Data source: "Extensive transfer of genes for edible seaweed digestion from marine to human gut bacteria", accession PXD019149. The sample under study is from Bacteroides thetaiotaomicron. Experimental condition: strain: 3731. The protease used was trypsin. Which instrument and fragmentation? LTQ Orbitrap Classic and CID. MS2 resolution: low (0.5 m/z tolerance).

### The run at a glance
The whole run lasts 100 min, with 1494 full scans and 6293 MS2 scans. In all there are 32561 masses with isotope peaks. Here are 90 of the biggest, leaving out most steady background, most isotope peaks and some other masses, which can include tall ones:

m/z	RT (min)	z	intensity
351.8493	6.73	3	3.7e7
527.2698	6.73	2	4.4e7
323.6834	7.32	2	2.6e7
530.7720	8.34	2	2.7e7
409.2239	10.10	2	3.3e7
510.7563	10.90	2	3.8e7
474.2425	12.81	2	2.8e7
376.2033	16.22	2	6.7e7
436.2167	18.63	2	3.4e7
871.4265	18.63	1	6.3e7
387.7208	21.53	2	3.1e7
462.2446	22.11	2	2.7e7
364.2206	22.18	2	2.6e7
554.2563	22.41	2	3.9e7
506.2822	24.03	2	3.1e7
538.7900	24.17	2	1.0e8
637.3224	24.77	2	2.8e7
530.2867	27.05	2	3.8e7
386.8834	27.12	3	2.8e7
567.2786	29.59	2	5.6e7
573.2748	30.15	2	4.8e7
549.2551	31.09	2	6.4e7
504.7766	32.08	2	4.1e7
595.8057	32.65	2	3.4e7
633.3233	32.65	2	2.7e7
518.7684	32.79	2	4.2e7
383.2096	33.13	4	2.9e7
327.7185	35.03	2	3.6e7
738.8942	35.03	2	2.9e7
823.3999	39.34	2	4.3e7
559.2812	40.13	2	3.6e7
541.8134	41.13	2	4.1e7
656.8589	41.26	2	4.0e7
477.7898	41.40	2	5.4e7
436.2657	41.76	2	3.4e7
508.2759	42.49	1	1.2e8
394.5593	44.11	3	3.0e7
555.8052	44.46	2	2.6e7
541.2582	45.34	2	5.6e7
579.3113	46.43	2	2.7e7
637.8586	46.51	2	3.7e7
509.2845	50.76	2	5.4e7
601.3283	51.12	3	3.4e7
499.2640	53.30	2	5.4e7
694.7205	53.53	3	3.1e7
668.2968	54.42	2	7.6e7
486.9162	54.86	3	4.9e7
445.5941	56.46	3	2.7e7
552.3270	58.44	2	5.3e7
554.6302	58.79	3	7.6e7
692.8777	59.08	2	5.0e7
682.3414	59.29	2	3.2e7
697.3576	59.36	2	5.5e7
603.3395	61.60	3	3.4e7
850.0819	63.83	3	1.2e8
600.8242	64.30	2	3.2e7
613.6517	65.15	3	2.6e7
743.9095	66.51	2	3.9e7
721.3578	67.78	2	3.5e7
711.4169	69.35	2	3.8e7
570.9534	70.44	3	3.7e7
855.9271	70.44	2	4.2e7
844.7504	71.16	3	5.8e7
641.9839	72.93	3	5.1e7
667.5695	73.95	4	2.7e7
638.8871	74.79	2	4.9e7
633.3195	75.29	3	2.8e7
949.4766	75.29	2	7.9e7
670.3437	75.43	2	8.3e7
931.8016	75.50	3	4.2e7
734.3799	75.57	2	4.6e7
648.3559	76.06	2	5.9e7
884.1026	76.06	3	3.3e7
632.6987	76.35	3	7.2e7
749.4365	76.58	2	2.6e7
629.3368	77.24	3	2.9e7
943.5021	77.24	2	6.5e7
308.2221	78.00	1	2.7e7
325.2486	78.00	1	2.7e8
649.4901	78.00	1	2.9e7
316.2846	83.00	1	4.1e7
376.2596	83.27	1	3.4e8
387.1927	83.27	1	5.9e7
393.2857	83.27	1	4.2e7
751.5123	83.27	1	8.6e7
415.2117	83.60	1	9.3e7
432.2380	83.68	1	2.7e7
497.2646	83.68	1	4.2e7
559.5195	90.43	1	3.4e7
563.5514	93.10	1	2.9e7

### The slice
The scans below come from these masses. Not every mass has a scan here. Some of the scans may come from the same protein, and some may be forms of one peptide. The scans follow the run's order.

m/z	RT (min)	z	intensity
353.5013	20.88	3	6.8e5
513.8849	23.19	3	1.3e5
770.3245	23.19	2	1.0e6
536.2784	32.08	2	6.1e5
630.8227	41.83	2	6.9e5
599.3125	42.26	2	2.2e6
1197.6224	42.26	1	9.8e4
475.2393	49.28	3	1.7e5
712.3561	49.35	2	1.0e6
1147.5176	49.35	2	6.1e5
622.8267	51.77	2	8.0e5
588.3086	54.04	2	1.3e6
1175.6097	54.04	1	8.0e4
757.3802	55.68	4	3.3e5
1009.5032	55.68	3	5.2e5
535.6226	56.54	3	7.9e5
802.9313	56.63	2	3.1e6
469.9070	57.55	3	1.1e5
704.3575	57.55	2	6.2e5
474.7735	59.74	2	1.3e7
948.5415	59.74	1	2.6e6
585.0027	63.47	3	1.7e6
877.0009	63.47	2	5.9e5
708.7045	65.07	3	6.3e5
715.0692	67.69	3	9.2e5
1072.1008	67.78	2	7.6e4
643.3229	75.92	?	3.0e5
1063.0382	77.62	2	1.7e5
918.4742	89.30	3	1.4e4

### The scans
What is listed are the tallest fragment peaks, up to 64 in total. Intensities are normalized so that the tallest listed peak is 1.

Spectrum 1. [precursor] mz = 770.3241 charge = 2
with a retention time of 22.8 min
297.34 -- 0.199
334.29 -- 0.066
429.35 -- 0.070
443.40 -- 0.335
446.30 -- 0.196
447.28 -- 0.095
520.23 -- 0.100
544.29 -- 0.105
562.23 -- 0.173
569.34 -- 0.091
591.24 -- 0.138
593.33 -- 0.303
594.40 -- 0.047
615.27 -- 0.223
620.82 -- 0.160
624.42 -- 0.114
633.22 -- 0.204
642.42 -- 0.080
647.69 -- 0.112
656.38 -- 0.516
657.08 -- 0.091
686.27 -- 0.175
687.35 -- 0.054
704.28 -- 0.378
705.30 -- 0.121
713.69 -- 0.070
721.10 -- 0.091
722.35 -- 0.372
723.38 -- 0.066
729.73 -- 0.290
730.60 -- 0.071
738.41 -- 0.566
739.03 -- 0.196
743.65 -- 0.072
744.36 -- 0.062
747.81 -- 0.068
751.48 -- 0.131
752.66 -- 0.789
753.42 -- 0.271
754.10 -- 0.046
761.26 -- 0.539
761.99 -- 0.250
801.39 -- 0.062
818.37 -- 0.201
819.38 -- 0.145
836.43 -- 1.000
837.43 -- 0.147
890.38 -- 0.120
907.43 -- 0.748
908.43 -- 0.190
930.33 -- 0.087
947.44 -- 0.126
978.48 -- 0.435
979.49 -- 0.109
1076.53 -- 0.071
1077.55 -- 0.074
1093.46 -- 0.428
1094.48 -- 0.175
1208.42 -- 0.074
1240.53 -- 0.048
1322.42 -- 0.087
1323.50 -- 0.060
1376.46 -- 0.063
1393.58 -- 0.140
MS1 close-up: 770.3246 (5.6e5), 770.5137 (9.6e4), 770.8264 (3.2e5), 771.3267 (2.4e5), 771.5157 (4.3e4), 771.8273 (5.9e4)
Peak assignments:
446.30	y4
593.33	y5 +M(ox)
722.35	y6 +E
836.43	y7 +N
907.43	y8 +A
978.48	y9 +A
1093.46	y10 +D
1240.53	y11 +M(ox)
620.82	y11(2+)
656.38	y12(2+) +A
713.69	y13(2+) +D
562.23	b5
633.22	b6 +A
704.28	b7 +A
818.37	b8 +N
947.44	b9 +E
1094.48	b10 +M(ox)
1208.42	b11 +N
1322.42	b12 +N
1393.58	b13 +A
890.38	y8-NH3
544.29	b5-H2O
615.27	b6-H2O
686.27	b7-H2O
801.39	b8-NH3
930.33	b9-NH3
1077.55	b10-NH3
1376.46	b13-NH3
761.26	precursor-H2O(2+)
594.40	y5+i
723.38	y6+i
837.43	y7+i
908.43	y8+i
979.49	y9+i
1323.50	b12+i
Proposed peptide: IDAM(ox)DAANEM(ox)NNAK
Confidence in the match: 0.99

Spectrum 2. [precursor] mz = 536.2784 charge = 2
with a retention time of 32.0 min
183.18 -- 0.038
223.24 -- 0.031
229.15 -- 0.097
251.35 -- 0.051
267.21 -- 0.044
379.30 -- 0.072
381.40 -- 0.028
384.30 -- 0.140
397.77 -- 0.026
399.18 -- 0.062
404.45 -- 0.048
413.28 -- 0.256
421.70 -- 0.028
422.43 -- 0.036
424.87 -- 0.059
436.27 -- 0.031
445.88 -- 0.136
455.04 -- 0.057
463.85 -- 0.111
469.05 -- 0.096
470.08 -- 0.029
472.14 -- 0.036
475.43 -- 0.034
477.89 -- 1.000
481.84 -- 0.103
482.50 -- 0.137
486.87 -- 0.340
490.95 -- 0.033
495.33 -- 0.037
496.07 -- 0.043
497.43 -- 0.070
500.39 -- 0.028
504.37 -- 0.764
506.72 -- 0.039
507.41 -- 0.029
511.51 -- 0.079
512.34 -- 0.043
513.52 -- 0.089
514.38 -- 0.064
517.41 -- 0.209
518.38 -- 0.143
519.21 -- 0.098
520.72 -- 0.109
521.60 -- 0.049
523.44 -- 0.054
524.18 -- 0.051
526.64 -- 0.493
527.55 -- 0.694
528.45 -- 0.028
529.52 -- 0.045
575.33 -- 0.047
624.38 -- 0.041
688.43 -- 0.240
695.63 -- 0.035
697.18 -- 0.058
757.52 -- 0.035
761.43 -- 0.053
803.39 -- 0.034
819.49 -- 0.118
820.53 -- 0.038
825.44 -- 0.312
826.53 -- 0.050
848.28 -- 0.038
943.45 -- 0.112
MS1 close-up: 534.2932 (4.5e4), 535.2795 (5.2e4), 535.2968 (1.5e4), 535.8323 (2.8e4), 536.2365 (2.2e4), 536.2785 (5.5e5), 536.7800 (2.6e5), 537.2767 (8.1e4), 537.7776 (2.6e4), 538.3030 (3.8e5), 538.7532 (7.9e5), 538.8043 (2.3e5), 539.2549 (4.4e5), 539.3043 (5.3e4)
Peak assignments:
384.30	y3 +HEV
497.43	y4 +I
943.45	y8
575.33	b5
688.43	b6 +I
825.44	b7 +H
413.28	b7(2+)
477.89	b8(2+) +E
229.15	y2-H2O
527.55	precursor-H2O(2+)
826.53	b7+i
Proposed peptide: KGM(ox)ELIHEV
Confidence in the match: 0.98

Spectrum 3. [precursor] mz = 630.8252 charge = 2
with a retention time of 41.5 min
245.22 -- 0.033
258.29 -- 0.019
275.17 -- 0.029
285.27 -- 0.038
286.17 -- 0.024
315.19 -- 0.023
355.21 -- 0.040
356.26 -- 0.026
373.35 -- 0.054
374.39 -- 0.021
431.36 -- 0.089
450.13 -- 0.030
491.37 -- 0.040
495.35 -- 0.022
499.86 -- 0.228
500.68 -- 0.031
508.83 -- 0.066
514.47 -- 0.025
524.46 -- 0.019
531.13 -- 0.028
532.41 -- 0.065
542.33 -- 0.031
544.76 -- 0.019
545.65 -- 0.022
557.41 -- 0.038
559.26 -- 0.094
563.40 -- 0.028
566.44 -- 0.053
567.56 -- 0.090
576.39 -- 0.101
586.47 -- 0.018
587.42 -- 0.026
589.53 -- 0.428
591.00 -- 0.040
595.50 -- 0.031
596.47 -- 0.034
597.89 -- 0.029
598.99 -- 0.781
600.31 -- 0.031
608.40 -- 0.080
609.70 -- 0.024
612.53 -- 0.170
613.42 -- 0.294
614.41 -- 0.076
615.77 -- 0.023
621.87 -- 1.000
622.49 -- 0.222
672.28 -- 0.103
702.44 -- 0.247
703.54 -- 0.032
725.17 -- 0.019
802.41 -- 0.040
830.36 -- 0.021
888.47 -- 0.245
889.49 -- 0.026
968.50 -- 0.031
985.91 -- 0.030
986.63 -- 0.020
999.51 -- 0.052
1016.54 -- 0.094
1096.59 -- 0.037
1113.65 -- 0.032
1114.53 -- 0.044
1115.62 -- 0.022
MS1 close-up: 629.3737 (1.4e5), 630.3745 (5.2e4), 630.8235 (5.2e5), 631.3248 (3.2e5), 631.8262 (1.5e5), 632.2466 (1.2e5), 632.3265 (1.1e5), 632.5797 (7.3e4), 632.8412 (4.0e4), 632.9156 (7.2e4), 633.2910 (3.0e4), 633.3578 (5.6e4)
Peak assignments:
275.17	y2 +QK
431.36	y4 +GV
532.41	y5 +T
589.53	y6 +G
702.44	y7 +L
888.47	y8 +W
1016.54	y9 +Q
508.83	y9(2+)
1113.65	y10 +P
245.22	b2 +M(ox)P
373.35	b3 +Q
559.26	b4 +W
672.28	b5 +L
830.36	b7 +GT
986.63	b9 +GV
1114.53	b10 +Q
514.47	y5-H2O
999.51	y9-NH3
499.86	y9-H2O(2+)
355.21	b3-H2O
542.33	b4-NH3
968.50	b9-H2O
802.41	a7
621.87	precursor-H2O(2+)
703.54	y7+i
889.49	y8+i
1115.62	b10+i
Proposed peptide: M(ox)PQWLGTGVQK
Confidence in the match: 0.99

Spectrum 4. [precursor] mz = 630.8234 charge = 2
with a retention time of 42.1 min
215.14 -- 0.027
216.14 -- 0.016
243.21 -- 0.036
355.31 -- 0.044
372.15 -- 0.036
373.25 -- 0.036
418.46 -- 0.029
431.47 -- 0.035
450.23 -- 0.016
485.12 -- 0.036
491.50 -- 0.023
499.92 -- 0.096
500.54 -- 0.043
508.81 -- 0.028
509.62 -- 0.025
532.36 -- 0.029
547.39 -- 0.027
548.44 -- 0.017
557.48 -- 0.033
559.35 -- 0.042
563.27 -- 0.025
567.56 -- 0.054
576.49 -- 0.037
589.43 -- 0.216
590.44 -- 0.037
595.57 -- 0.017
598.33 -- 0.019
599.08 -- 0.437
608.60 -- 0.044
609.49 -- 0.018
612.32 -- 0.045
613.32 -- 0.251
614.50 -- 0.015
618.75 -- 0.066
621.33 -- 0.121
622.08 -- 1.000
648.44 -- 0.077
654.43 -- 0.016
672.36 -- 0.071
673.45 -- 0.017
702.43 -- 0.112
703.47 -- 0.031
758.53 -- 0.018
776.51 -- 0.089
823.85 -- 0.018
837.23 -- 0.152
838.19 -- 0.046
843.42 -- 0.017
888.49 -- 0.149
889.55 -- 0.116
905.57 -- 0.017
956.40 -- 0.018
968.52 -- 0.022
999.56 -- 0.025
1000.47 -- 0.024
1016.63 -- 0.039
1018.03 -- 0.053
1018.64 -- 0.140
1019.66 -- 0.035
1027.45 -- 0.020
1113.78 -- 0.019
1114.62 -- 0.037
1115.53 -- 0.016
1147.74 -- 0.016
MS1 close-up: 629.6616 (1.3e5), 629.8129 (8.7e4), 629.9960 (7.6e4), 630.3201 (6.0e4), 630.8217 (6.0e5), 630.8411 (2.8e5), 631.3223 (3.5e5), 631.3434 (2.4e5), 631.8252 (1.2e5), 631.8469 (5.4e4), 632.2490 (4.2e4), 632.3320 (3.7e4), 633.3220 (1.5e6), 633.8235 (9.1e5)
The same precursor as scan 3. Recurring here: scan 3's b10, y4, y5, y6, y7, y8, y9 and y9(2+).
Peak assignments:
431.47	y4
532.36	y5 +T
589.43	y6 +G
702.43	y7 +L
888.49	y8 +W
1016.63	y9 +Q
508.81	y9(2+)
557.48	y10(2+) +P
373.25	b3 +M(ox)PQ
559.35	b4 +W
672.36	b5 +L
1114.62	b10
999.56	y9-NH3
499.92	y9-H2O(2+)
355.31	b3-H2O
968.52	b9-H2O
622.08	precursor-H2O(2+)
590.44	y6+i
673.45	b5+i
703.47	y7+i
1115.53	b10+i
Proposed peptide: M(ox)PQWLGTGVQK
Confidence in the match: 0.99

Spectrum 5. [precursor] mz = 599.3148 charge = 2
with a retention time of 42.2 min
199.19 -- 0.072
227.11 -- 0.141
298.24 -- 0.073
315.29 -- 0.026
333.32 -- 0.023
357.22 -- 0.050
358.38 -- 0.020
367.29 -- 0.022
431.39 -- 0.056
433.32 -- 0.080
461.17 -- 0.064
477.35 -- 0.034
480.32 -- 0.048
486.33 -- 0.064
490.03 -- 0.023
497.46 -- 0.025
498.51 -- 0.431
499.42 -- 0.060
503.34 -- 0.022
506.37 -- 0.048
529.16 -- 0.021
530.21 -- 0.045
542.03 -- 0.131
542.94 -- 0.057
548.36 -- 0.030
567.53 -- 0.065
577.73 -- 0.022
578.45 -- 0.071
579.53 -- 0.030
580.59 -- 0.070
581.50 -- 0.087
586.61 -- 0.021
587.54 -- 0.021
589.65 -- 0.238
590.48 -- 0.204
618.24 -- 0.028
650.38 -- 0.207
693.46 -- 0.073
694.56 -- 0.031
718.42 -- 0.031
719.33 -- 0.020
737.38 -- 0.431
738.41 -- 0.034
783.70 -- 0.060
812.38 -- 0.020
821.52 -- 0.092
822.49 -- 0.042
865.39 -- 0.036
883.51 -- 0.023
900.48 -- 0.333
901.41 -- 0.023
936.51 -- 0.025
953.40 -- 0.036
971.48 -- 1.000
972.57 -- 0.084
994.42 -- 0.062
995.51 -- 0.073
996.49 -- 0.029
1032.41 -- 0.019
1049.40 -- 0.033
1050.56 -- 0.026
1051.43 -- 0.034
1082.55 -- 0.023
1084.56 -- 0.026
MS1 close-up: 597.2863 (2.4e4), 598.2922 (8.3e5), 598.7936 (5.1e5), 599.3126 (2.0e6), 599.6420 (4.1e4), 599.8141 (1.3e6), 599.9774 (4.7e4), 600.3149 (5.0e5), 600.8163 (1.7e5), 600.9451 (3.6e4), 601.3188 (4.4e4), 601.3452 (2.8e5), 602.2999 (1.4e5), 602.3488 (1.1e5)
Peak assignments:
333.32	y3 +EGK
480.32	y4 +M(ox)
650.38	y6 +GL
737.38	y7 +S
900.48	y8 +Y
971.48	y9 +A
1084.56	y10 +L
227.11	b2 +IL
298.24	b3 +A
548.36	b5 +YS
718.42	b7 +GL
865.39	b8 +M(ox)
994.42	b9 +E
315.29	y3-H2O
883.51	y8-NH3
953.40	y9-H2O
199.19	a2
433.32	a4
738.41	y7+i
901.41	y8+i
972.57	y9+i
Proposed peptide: ILAYSGLM(ox)EGK
Confidence in the match: 0.99

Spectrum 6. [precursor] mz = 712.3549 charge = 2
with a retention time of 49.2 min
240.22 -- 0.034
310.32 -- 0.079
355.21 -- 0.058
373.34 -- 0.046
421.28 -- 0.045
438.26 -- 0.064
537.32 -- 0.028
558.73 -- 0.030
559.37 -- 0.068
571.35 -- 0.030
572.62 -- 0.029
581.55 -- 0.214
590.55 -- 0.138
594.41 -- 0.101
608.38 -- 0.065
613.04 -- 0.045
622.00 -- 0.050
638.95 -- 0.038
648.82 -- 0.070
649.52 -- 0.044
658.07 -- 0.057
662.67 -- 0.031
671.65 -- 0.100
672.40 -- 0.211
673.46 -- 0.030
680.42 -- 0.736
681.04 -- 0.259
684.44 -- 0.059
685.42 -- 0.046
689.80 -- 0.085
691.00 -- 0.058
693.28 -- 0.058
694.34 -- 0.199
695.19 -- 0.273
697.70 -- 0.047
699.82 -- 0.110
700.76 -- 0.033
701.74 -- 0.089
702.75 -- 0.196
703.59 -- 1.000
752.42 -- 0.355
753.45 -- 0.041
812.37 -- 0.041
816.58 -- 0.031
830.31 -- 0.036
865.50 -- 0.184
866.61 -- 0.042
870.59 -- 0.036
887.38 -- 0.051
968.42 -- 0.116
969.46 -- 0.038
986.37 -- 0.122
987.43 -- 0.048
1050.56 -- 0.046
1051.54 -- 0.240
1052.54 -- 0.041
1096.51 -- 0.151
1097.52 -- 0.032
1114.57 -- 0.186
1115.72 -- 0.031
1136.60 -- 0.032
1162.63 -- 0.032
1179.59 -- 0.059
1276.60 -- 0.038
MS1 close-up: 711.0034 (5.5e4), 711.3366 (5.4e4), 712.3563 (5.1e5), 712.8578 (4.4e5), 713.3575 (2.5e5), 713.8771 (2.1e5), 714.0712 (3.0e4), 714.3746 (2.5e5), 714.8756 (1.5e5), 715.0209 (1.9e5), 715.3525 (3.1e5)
Against scan 3, this peptide measures about 163.06 Da heavier. Recurring here: that scan's b3, b4, b5, b7, b9 and b10. Moved by the same mass: scan 3's y2 to 438.26 (y3 here), y4 to 594.41 (y5 here), y5 to 695.19 (y6 here), y6 to 752.42 (y7 here), y7 to 865.50 (y8 here).
Peak assignments:
310.32	y2 +KY
438.26	y3 +Q
537.32	y4 +V
594.41	y5 +G
695.19	y6 +T
752.42	y7 +G
865.50	y8 +L
1051.54	y9 +W
1179.59	y10 +Q
590.55	y10(2+)
1276.60	y11 +P
638.95	y11(2+)
373.34	b3 +M(ox)PQ
559.37	b4 +W
672.40	b5 +L
830.31	b7 +GT
887.38	b8 +G
986.37	b9 +V
1114.57	b10 +Q
421.28	y3-NH3
1162.63	y10-NH3
581.55	y10-H2O(2+)
355.21	b3-H2O
812.37	b7-H2O
968.42	b9-H2O
1096.51	b10-H2O
703.59	precursor-H2O(2+)
673.46	b5+i
753.45	y7+i
866.61	y8+i
987.43	b9+i
1052.54	y9+i
1115.72	b10+i
Proposed peptide: M(ox)PQWLGTGVQKY
Confidence in the match: 0.99

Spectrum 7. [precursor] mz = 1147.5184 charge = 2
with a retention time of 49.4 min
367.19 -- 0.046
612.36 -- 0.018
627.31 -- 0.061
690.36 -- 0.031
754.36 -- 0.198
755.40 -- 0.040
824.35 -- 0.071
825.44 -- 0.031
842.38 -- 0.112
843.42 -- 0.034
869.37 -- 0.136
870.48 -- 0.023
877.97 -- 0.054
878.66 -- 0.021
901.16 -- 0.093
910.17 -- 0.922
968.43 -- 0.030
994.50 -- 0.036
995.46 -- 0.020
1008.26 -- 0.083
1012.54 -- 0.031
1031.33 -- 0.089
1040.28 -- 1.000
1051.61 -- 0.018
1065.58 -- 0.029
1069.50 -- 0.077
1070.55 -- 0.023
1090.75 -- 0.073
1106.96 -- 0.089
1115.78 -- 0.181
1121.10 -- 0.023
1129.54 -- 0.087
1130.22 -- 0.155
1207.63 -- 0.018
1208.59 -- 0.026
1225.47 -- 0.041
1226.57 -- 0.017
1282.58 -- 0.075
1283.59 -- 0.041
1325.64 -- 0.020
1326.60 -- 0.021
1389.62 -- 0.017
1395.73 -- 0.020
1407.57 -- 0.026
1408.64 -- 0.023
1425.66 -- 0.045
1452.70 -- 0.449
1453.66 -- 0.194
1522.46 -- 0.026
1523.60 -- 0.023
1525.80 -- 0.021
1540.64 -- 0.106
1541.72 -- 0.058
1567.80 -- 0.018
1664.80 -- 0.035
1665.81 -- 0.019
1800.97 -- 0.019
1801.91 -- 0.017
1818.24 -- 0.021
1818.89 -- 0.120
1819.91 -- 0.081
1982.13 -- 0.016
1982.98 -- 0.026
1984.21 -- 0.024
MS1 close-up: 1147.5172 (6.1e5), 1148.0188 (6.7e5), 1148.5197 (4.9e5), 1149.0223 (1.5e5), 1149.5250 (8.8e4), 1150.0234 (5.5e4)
Peak assignments: none
Proposed peptide: not identified

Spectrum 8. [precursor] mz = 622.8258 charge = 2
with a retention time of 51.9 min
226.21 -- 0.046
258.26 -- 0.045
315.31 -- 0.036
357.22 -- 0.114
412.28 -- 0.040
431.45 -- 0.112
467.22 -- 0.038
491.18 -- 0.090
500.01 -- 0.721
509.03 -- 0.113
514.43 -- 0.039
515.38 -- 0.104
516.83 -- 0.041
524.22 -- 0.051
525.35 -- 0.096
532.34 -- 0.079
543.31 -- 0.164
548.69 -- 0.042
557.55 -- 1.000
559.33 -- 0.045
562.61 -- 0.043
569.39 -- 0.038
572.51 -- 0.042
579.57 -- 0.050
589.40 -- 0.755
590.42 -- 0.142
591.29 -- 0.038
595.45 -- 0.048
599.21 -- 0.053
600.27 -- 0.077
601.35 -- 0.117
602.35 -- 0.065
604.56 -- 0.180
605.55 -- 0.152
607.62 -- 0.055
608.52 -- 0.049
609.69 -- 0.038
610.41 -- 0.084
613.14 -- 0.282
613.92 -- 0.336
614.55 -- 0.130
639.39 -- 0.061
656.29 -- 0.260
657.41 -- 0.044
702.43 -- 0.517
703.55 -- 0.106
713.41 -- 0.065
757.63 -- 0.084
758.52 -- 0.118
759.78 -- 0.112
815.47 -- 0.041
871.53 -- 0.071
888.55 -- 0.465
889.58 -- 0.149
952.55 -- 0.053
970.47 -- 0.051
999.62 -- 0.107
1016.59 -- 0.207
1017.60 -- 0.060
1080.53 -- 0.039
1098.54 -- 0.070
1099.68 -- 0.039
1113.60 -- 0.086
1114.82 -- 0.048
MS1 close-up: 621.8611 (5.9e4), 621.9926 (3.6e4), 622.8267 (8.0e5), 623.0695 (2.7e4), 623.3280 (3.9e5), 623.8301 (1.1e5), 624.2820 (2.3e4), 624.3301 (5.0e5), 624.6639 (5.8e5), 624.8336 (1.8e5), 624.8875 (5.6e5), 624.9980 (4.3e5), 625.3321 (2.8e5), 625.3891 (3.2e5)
Against scan 4, this peptide measures about 16.00 Da lighter. The peaks in common include scan 4's y4, y5, y6, y7, y8, y9, y9(2+) and y10(2+). Moved by the same mass: scan 4's b3 to 357.22, b4 to 543.31, b5 to 656.29, b10 to 1098.54.
Peak assignments:
431.45	y4
532.34	y5 +T
589.40	y6 +G
702.43	y7 +L
888.55	y8 +W
1016.59	y9 +Q
509.03	y9(2+)
1113.60	y10 +P
557.55	y10(2+)
357.22	b3 +MPQ
543.31	b4 +W
656.29	b5 +L
713.41	b6 +G
970.47	b9 +TGV
1098.54	b10 +Q
514.43	y5-H2O
999.62	y9-NH3
500.01	y9-H2O(2+)
525.35	b4-H2O
639.39	b5-NH3
952.55	b9-H2O
1080.53	b10-H2O
515.38	y5-NH3 or a4
613.92	precursor-H2O(2+)
590.42	y6+i
657.41	b5+i
703.55	y7+i
889.58	y8+i
1017.60	y9+i
1099.68	b10+i
Proposed peptide: MPQWLGTGVQK
Confidence in the match: 0.99

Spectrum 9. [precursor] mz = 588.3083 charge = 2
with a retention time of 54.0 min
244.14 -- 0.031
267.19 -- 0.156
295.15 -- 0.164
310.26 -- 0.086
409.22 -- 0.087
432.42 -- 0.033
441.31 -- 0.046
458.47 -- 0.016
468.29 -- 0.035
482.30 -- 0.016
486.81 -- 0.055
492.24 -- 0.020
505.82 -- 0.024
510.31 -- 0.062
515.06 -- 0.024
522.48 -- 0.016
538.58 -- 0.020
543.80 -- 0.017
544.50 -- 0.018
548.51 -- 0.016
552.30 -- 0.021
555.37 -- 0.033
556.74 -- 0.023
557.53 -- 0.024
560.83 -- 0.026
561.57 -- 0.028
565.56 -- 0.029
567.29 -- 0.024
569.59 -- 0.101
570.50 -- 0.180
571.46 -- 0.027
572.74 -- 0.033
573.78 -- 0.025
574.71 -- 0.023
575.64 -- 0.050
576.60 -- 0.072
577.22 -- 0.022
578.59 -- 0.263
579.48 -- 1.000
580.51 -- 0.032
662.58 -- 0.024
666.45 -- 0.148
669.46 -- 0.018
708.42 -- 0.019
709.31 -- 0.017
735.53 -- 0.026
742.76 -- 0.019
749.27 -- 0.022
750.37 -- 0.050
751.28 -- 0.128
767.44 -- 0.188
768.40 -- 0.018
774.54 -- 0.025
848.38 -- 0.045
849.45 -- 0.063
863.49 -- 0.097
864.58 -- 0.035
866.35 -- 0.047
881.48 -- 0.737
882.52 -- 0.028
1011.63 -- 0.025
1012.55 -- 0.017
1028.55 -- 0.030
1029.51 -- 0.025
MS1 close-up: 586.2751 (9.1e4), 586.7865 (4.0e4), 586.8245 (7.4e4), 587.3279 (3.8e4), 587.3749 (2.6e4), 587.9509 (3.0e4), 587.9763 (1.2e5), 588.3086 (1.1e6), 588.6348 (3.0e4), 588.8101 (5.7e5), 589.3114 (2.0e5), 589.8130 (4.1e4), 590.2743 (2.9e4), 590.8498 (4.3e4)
Peak assignments:
310.26	y2 +YK
666.45	y6
881.48	y8 +NT
441.31	y8(2+)
1028.55	y9 +F
295.15	b2 +FF
510.31	b4 +NT
1029.51	b9
863.49	y8-H2O
492.24	b4-H2O
848.38	b8-H2O
849.45	b8-NH3
267.19	a2
409.22	b3 or y3
767.44	y7 or b7
864.58	y8-H2O+i
882.52	y8+i
Proposed peptide: FFNTSGLVYK
Confidence in the match: 0.99

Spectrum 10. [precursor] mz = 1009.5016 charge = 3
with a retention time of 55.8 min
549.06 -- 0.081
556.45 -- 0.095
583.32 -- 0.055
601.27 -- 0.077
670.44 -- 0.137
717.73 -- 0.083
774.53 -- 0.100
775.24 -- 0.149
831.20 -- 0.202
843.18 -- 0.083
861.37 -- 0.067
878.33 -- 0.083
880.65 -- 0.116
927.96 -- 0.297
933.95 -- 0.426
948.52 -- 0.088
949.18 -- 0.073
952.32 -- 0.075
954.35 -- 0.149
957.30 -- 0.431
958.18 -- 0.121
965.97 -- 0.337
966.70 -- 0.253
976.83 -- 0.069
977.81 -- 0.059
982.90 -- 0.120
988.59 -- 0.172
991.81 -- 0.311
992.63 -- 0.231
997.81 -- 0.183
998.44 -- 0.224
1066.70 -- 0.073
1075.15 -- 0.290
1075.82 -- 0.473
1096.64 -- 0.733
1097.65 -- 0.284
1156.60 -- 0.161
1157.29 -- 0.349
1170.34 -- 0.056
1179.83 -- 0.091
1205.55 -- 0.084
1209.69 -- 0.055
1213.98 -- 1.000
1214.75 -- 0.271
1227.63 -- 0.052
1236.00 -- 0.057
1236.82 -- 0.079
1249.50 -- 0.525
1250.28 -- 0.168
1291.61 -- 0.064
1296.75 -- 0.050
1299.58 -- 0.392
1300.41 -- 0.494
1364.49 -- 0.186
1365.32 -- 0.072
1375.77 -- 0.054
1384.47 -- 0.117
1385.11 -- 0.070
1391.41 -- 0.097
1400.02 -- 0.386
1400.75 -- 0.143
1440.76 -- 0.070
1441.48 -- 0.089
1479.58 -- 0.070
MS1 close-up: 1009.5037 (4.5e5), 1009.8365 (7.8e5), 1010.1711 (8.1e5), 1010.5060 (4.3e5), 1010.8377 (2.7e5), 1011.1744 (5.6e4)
Peak assignments:
556.45	y5
670.44	y6 +N
1096.64	y10
1209.69	y11 +I
1296.75	y12 +S
717.73	y13(2+) +H
774.53	y14(2+) +N
831.20	y15(2+) +I
880.65	y16(2+) +V
954.35	y17(2+) +M(ox)
1075.15	y19(2+) +NQ
1156.60	y20(2+) +Y
1213.98	y21(2+) +N
1299.58	y23(2+) +TA
1364.49	y24(2+) +E
1400.02	y25(2+) +A
933.95	y25(3+)
601.27	b6
878.33	b8 +NY
1479.58	b13
965.97	b17(2+)
1236.00	b22(2+)
1384.47	b25(2+) +PAQ
1440.76	b26(2+) +I
583.32	b6-H2O
861.37	b8-NH3
1249.50	y22(2+) or b11-H2O
1097.65	y10+i
Proposed peptide: VEAETANYNQM(ox)VINHSISPLENPAQIK
Confidence in the match: 0.99

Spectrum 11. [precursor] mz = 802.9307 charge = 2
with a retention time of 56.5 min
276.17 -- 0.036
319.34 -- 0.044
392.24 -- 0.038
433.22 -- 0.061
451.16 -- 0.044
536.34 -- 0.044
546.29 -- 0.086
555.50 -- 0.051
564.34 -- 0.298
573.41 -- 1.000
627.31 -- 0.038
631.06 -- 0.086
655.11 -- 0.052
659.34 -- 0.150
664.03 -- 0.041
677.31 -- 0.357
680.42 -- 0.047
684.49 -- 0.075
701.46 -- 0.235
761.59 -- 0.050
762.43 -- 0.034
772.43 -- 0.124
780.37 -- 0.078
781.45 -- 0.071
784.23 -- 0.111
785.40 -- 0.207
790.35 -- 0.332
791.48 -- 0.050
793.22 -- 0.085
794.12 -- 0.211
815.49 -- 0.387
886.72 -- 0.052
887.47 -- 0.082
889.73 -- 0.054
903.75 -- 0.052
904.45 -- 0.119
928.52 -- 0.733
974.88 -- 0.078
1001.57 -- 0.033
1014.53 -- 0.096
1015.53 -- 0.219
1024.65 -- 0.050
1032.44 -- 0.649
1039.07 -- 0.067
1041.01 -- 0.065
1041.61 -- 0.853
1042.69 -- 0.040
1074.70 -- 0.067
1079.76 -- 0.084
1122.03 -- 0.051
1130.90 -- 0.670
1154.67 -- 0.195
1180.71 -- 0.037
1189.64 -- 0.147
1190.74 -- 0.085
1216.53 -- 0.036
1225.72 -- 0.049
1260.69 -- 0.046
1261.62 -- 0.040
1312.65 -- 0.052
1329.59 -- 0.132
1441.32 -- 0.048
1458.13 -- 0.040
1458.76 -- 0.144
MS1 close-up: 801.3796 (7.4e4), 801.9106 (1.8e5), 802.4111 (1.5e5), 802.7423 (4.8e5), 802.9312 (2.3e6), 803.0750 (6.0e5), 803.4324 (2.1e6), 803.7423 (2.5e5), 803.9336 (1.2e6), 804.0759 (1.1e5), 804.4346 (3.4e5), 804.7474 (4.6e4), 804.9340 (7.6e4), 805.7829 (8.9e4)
Peak assignments:
276.17	y2 +EK
573.41	y5 +PSL
701.46	y6 +Q
815.49	y7 +N
928.52	y8 +L
1041.61	y9 +I
1154.67	y10 +I
1225.72	y11 +A
664.03	y12(2+) +T
451.16	b4
564.34	b5 +I
677.31	b6 +I
790.35	b7 +L
904.45	b8 +N
1032.44	b9 +Q
1216.53	b11 +PS
1329.59	b12 +L
1458.76	b13 +E
684.49	y6-NH3
1024.65	y9-NH3
433.22	b4-H2O
546.29	b5-H2O
659.34	b6-H2O
772.43	b7-H2O
887.47	b8-NH3
1014.53	b9-H2O
1015.53	b9-NH3
1312.65	b12-NH3
536.34	a5
794.12	precursor-H2O(2+)
791.48	b7+i
1042.69	y9+i
Proposed peptide: YDTAIILNQPSLEK
Confidence in the match: 0.99

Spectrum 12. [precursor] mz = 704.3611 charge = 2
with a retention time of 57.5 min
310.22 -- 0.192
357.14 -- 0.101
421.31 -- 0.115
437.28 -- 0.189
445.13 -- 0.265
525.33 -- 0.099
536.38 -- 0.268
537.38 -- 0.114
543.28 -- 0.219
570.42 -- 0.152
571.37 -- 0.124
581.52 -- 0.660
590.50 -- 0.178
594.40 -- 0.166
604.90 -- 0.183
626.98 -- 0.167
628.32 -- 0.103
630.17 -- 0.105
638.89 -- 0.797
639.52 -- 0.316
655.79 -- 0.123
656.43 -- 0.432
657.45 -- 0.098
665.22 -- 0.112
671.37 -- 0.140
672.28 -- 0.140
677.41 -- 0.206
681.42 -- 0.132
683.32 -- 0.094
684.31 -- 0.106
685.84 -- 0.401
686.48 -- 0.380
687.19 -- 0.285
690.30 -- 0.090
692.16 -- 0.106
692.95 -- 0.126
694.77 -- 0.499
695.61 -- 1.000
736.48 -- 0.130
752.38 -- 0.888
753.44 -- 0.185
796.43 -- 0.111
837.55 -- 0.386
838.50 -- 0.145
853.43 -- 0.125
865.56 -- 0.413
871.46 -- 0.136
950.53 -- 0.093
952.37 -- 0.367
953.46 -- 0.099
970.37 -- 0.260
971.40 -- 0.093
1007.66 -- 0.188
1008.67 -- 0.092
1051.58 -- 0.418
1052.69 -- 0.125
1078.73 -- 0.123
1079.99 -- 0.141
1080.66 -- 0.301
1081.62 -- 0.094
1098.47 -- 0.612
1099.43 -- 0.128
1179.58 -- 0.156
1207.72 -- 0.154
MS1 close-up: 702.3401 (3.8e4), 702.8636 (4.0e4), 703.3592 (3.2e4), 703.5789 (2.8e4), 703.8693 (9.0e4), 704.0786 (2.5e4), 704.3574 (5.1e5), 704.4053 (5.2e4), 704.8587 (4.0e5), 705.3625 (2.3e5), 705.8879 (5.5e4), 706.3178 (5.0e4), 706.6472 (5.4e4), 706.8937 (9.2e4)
Against scan 6, the neutral mass is about 15.99 Da lighter. Shared peaks include scan 6's y4, y5, y7, y8, y9, y10, y10(2+) and y11(2+). Shifted by that mass: that scan's b3 to 357.14, b4 to 543.28, b5 to 656.43, b8 to 871.46, b9 to 970.37.
Peak assignments:
310.22	y2 +KY
537.38	y4 +VQ
594.40	y5 +G
752.38	y7 +GT
865.56	y8 +L
1051.58	y9 +W
1179.58	y10 +Q
590.50	y10(2+)
638.89	y11(2+) +P
357.14	b3 +MPQ
543.28	b4 +W
656.43	b5 +L
871.46	b8 +GTG
970.37	b9 +V
1098.47	b10 +Q
677.41	y6-H2O
525.33	b4-H2O
796.43	b7-H2O
853.43	b8-H2O
1080.66	b10-H2O
628.32	a5
695.61	precursor-H2O(2+)
657.45	b5+i
753.44	y7+i
971.40	b9+i
1052.69	y9+i
1081.62	b10-H2O+i
1099.43	b10+i
Proposed peptide: MPQWLGTGVQKY
Confidence in the match: 0.99

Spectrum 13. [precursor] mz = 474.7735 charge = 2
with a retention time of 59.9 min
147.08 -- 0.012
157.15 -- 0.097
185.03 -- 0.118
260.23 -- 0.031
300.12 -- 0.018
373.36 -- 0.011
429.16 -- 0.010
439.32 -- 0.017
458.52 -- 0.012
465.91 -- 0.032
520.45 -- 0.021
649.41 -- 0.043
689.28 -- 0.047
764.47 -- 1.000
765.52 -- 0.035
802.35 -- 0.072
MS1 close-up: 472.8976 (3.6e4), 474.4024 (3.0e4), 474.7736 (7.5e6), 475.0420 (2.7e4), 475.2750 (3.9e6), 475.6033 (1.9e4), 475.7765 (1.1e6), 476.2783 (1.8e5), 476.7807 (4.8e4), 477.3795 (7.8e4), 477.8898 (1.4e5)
Peak assignments:
147.08	y1 +K
260.23	y2 +L
373.36	y3 +L
520.45	y4 +F
649.41	y5 +E
764.47	y6 +D
185.03	b2 +AI
300.12	b3 +D
429.16	b4 +E
689.28	b6 +FL
802.35	b7 +L
157.15	a2
465.91	precursor-H2O(2+)
765.52	y6+i
Proposed peptide: AIDEFLLK
Confidence in the match: 0.99

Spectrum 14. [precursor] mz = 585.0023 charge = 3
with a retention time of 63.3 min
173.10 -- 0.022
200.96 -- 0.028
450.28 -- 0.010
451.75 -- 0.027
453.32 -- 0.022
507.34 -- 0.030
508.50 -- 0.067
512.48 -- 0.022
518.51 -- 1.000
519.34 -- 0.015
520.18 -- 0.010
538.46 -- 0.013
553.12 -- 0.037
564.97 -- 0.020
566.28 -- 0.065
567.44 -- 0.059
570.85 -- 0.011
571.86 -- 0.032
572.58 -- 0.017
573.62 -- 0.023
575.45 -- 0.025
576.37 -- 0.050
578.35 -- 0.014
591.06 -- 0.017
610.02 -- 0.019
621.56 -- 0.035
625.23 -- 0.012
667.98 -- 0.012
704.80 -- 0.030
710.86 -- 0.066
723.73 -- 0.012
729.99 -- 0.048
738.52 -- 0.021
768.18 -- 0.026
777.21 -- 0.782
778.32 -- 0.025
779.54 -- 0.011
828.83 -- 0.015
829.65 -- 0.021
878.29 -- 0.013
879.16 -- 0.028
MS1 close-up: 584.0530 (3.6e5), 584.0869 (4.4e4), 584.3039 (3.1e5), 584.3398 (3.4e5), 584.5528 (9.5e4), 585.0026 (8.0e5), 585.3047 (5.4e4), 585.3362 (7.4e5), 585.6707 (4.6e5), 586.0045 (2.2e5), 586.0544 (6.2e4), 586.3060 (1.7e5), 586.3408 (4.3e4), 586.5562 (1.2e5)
Peak assignments:
451.75	y7(2+)
508.50	y8(2+) +I
564.97	y9(2+) +L
621.56	y10(2+) +L
777.21	y13(2+) +PTL
518.51	y13(3+)
738.52	b7
173.10	a2
Proposed peptide: SIPTLLLIPM(ox)KEEPR
Confidence in the match: 0.90

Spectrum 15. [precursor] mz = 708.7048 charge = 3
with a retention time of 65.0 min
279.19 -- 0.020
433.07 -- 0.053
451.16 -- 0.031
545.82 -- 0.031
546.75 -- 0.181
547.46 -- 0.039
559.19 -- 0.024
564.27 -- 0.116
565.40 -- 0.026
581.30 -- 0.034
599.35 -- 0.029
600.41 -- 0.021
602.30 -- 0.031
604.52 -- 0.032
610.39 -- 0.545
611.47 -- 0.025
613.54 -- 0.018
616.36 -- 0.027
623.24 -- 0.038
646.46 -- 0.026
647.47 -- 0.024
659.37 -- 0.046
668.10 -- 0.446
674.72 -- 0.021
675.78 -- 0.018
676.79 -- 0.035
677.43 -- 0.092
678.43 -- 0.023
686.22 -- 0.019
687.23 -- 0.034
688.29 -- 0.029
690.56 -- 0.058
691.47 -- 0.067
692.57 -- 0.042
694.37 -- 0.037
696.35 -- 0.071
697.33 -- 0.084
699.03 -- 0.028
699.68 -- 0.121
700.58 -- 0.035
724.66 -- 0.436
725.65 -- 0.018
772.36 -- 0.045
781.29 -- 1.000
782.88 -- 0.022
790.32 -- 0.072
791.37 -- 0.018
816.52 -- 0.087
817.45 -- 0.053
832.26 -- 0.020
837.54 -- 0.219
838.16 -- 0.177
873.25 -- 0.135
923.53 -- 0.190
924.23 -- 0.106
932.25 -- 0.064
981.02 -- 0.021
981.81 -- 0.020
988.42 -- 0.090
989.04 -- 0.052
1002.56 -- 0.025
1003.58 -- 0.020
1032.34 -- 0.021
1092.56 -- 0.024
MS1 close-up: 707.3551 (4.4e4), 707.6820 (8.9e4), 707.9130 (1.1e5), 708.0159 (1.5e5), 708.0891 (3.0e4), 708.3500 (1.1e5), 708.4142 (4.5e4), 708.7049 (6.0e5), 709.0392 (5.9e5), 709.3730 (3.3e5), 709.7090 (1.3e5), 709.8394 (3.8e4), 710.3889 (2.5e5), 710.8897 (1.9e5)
Against scan 11, this peptide measures about 519.25 Da heavier. The peaks in common include that scan's b4, b5, b6 and b7. Shifted by that mass: scan 11's y5 to 1092.56 (y9 here).
Peak assignments:
1092.56	y9
546.75	y9(2+)
668.10	y11(2+) +NQ
724.66	y12(2+) +L
781.29	y13(2+) +I
837.54	y14(2+) +I
873.25	y15(2+) +A
981.02	y17(2+) +DT
279.19	b2 +YD
451.16	b4 +TA
564.27	b5 +I
677.43	b6 +I
790.32	b7 +L
678.43	b6+i
791.37	b7+i
Proposed peptide: YDTAIILNQPSLEKFESR
Confidence in the match: 0.99

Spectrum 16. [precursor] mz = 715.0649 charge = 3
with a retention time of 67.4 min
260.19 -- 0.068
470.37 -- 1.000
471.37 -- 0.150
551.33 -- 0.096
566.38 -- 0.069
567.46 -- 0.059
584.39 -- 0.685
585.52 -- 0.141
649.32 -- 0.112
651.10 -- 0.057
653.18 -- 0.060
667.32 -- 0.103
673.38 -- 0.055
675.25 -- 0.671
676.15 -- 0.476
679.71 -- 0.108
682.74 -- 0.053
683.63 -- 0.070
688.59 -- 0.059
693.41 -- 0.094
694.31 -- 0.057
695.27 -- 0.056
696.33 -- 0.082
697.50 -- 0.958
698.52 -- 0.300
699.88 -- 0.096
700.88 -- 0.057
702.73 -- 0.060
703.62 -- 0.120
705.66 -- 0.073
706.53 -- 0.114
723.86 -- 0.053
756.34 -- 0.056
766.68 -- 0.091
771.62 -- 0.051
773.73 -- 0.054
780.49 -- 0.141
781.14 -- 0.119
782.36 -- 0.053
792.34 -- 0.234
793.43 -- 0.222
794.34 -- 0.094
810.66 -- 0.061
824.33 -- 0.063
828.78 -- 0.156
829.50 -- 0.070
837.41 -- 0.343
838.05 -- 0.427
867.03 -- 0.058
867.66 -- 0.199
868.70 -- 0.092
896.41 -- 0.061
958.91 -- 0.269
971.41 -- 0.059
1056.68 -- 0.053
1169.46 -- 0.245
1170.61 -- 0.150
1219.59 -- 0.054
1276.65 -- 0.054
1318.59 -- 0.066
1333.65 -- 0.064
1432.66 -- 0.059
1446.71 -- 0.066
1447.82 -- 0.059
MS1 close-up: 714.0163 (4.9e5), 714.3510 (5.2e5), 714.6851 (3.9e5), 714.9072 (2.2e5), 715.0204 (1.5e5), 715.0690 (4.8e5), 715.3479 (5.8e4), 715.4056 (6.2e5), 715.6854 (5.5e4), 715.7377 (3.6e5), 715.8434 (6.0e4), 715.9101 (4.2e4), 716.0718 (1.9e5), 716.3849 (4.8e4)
Peak assignments:
470.37	y4
584.39	y5 +N
697.50	y6 +I
810.66	y7 +I
867.66	y8 +G
683.63	y12(2+)
958.91	y18(2+)
1056.68	b10
1276.65	b12 +GY
1333.65	b13 +G
667.32	b13(2+)
1446.71	b14 +I
723.86	b14(2+)
780.49	b15(2+) +I
837.41	b16(2+) +N
566.38	y5-H2O
771.62	b15-H2O(2+)
828.78	b16-H2O(2+)
471.37	y4+i
585.52	y5+i
698.52	y6+i
868.70	y8+i
1447.82	b14+i
Proposed peptide: VKPGGILIYDGYGIINPPTR
Confidence in the match: 0.90

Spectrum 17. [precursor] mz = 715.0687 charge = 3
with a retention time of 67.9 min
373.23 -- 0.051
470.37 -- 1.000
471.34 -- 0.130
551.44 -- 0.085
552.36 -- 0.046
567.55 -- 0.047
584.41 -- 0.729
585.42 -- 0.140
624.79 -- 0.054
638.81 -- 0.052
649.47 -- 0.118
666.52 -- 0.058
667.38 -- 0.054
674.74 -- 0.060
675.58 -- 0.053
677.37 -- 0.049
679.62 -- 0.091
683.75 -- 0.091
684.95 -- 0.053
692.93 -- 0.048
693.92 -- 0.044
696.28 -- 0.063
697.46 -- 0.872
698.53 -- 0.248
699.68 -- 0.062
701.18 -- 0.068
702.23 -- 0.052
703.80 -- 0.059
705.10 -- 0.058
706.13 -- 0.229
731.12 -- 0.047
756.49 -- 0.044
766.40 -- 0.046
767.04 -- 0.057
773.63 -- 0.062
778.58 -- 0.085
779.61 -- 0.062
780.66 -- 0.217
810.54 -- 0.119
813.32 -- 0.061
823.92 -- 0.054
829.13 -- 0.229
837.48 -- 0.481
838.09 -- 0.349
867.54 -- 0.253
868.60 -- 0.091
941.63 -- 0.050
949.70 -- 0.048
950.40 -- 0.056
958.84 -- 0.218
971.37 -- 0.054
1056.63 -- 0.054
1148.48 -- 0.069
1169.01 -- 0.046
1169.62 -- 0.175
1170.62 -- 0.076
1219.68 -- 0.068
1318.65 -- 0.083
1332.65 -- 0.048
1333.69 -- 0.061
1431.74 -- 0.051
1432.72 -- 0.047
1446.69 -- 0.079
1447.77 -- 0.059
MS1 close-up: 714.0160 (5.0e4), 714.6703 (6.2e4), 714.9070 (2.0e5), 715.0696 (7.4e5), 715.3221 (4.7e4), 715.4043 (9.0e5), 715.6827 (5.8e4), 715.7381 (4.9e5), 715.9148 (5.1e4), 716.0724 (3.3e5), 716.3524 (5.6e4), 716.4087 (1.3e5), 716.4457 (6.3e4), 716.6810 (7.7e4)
Same precursor as scan 16 and at about the same time. Shared peaks include scan 16's b16(2+), y4, y5, y6, y7, y8, y12(2+) and y18(2+).
Peak assignments:
373.23	y3 +PTR
470.37	y4 +P
584.41	y5 +N
697.46	y6 +I
810.54	y7 +I
867.54	y8 +G
683.75	y12(2+)
958.84	y18(2+)
778.58	b8
941.63	b9 +Y
1056.63	b10 +D
638.81	b12(2+) +GY
1333.69	b13 +G
780.66	b15(2+) +II
837.48	b16(2+) +N
585.42	y5+i
698.53	y6+i
868.60	y8+i
Proposed peptide: VKPGGILIYDGYGIINPPTR
Confidence in the match: 0.99

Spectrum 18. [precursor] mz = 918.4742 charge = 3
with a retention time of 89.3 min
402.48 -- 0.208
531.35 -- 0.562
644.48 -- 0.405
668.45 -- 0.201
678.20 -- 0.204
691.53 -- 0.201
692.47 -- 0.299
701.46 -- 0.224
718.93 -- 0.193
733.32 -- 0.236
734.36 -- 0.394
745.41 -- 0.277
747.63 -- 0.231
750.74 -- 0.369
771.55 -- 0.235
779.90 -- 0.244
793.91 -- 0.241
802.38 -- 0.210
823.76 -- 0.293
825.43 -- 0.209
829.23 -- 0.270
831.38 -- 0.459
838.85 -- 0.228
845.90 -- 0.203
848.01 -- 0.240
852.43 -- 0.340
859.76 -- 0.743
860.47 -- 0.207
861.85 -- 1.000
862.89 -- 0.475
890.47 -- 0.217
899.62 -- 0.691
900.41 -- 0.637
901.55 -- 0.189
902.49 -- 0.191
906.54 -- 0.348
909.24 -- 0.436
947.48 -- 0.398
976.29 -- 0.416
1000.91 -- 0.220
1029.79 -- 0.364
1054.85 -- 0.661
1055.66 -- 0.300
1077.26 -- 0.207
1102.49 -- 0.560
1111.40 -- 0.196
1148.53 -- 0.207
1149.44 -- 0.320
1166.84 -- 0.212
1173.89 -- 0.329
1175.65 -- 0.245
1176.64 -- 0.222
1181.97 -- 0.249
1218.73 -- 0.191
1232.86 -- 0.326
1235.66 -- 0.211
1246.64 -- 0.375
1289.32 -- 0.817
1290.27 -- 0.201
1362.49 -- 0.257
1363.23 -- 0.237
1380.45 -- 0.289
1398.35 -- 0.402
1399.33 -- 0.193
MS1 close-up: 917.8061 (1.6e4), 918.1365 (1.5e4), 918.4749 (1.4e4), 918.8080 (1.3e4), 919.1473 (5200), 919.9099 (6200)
Peak assignments: none
Proposed peptide: none found

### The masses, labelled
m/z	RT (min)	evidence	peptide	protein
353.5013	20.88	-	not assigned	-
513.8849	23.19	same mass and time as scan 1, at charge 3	IDAM(ox)DAANEM(ox)NNAK	porC
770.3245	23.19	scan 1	IDAM(ox)DAANEM(ox)NNAK	porC
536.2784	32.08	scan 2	KGM(ox)ELIHEV	porC
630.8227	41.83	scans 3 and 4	M(ox)PQWLGTGVQK	Cardiolipin synthase N-terminal domain-containing protein (A0A174VF89)
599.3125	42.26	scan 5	ILAYSGLM(ox)EGK	porC
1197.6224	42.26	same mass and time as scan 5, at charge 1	ILAYSGLM(ox)EGK	porC
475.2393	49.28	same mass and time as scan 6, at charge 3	M(ox)PQWLGTGVQKY	Cardiolipin synthase N-terminal domain-containing protein (A0A174VF89)
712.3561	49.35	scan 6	M(ox)PQWLGTGVQKY	Cardiolipin synthase N-terminal domain-containing protein (A0A174VF89)
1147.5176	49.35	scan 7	not assigned	-
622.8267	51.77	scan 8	MPQWLGTGVQK	Cardiolipin synthase N-terminal domain-containing protein (A0A174VF89)
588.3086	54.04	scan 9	FFNTSGLVYK	spxA
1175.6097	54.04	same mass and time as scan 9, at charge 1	FFNTSGLVYK	spxA
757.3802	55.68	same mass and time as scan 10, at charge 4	VEAETANYNQM(ox)VINHSISPLENPAQIK	rpmC
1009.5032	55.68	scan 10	VEAETANYNQM(ox)VINHSISPLENPAQIK	rpmC
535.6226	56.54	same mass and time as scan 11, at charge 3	YDTAIILNQPSLEK	porC
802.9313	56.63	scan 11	YDTAIILNQPSLEK	porC
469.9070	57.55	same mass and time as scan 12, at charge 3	MPQWLGTGVQKY	Cardiolipin synthase N-terminal domain-containing protein (A0A174VF89)
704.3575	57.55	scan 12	MPQWLGTGVQKY	Cardiolipin synthase N-terminal domain-containing protein (A0A174VF89)
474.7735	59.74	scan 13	AIDEFLLK	trxA
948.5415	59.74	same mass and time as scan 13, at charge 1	AIDEFLLK	trxA
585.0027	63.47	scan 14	SIPTLLLIPM(ox)KEEPR	trxA
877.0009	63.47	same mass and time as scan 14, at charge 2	SIPTLLLIPM(ox)KEEPR	trxA
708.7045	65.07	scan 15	YDTAIILNQPSLEKFESR	porC
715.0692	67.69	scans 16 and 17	VKPGGILIYDGYGIINPPTR	porC
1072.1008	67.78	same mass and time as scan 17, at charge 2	VKPGGILIYDGYGIINPPTR	porC
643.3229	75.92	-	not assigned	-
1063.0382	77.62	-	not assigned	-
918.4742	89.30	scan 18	not assigned	-

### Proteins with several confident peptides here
- Scans 1, 2, 5, 11, 15, 16 and 17: 6 peptides of 2-oxoacid:acceptor oxidoreductase family protein (porC, A0A0P0F1L8). These scans cover residues 21-31, 67-104, 112-125 and 172-180 of its 180 residues.
- Scans 3, 4, 6, 8 and 12: 2 peptides of Cardiolipin synthase N-terminal domain-containing protein (BatF92_02300, A0A174VF89). These scans cover residues 57-68 of its 68 residues.
- Scans 13 and 14: 2 peptides of Thioredoxin (trxA, A0A0P0ET65). These scans cover residues 123-137 and 151-158 of its 164 residues.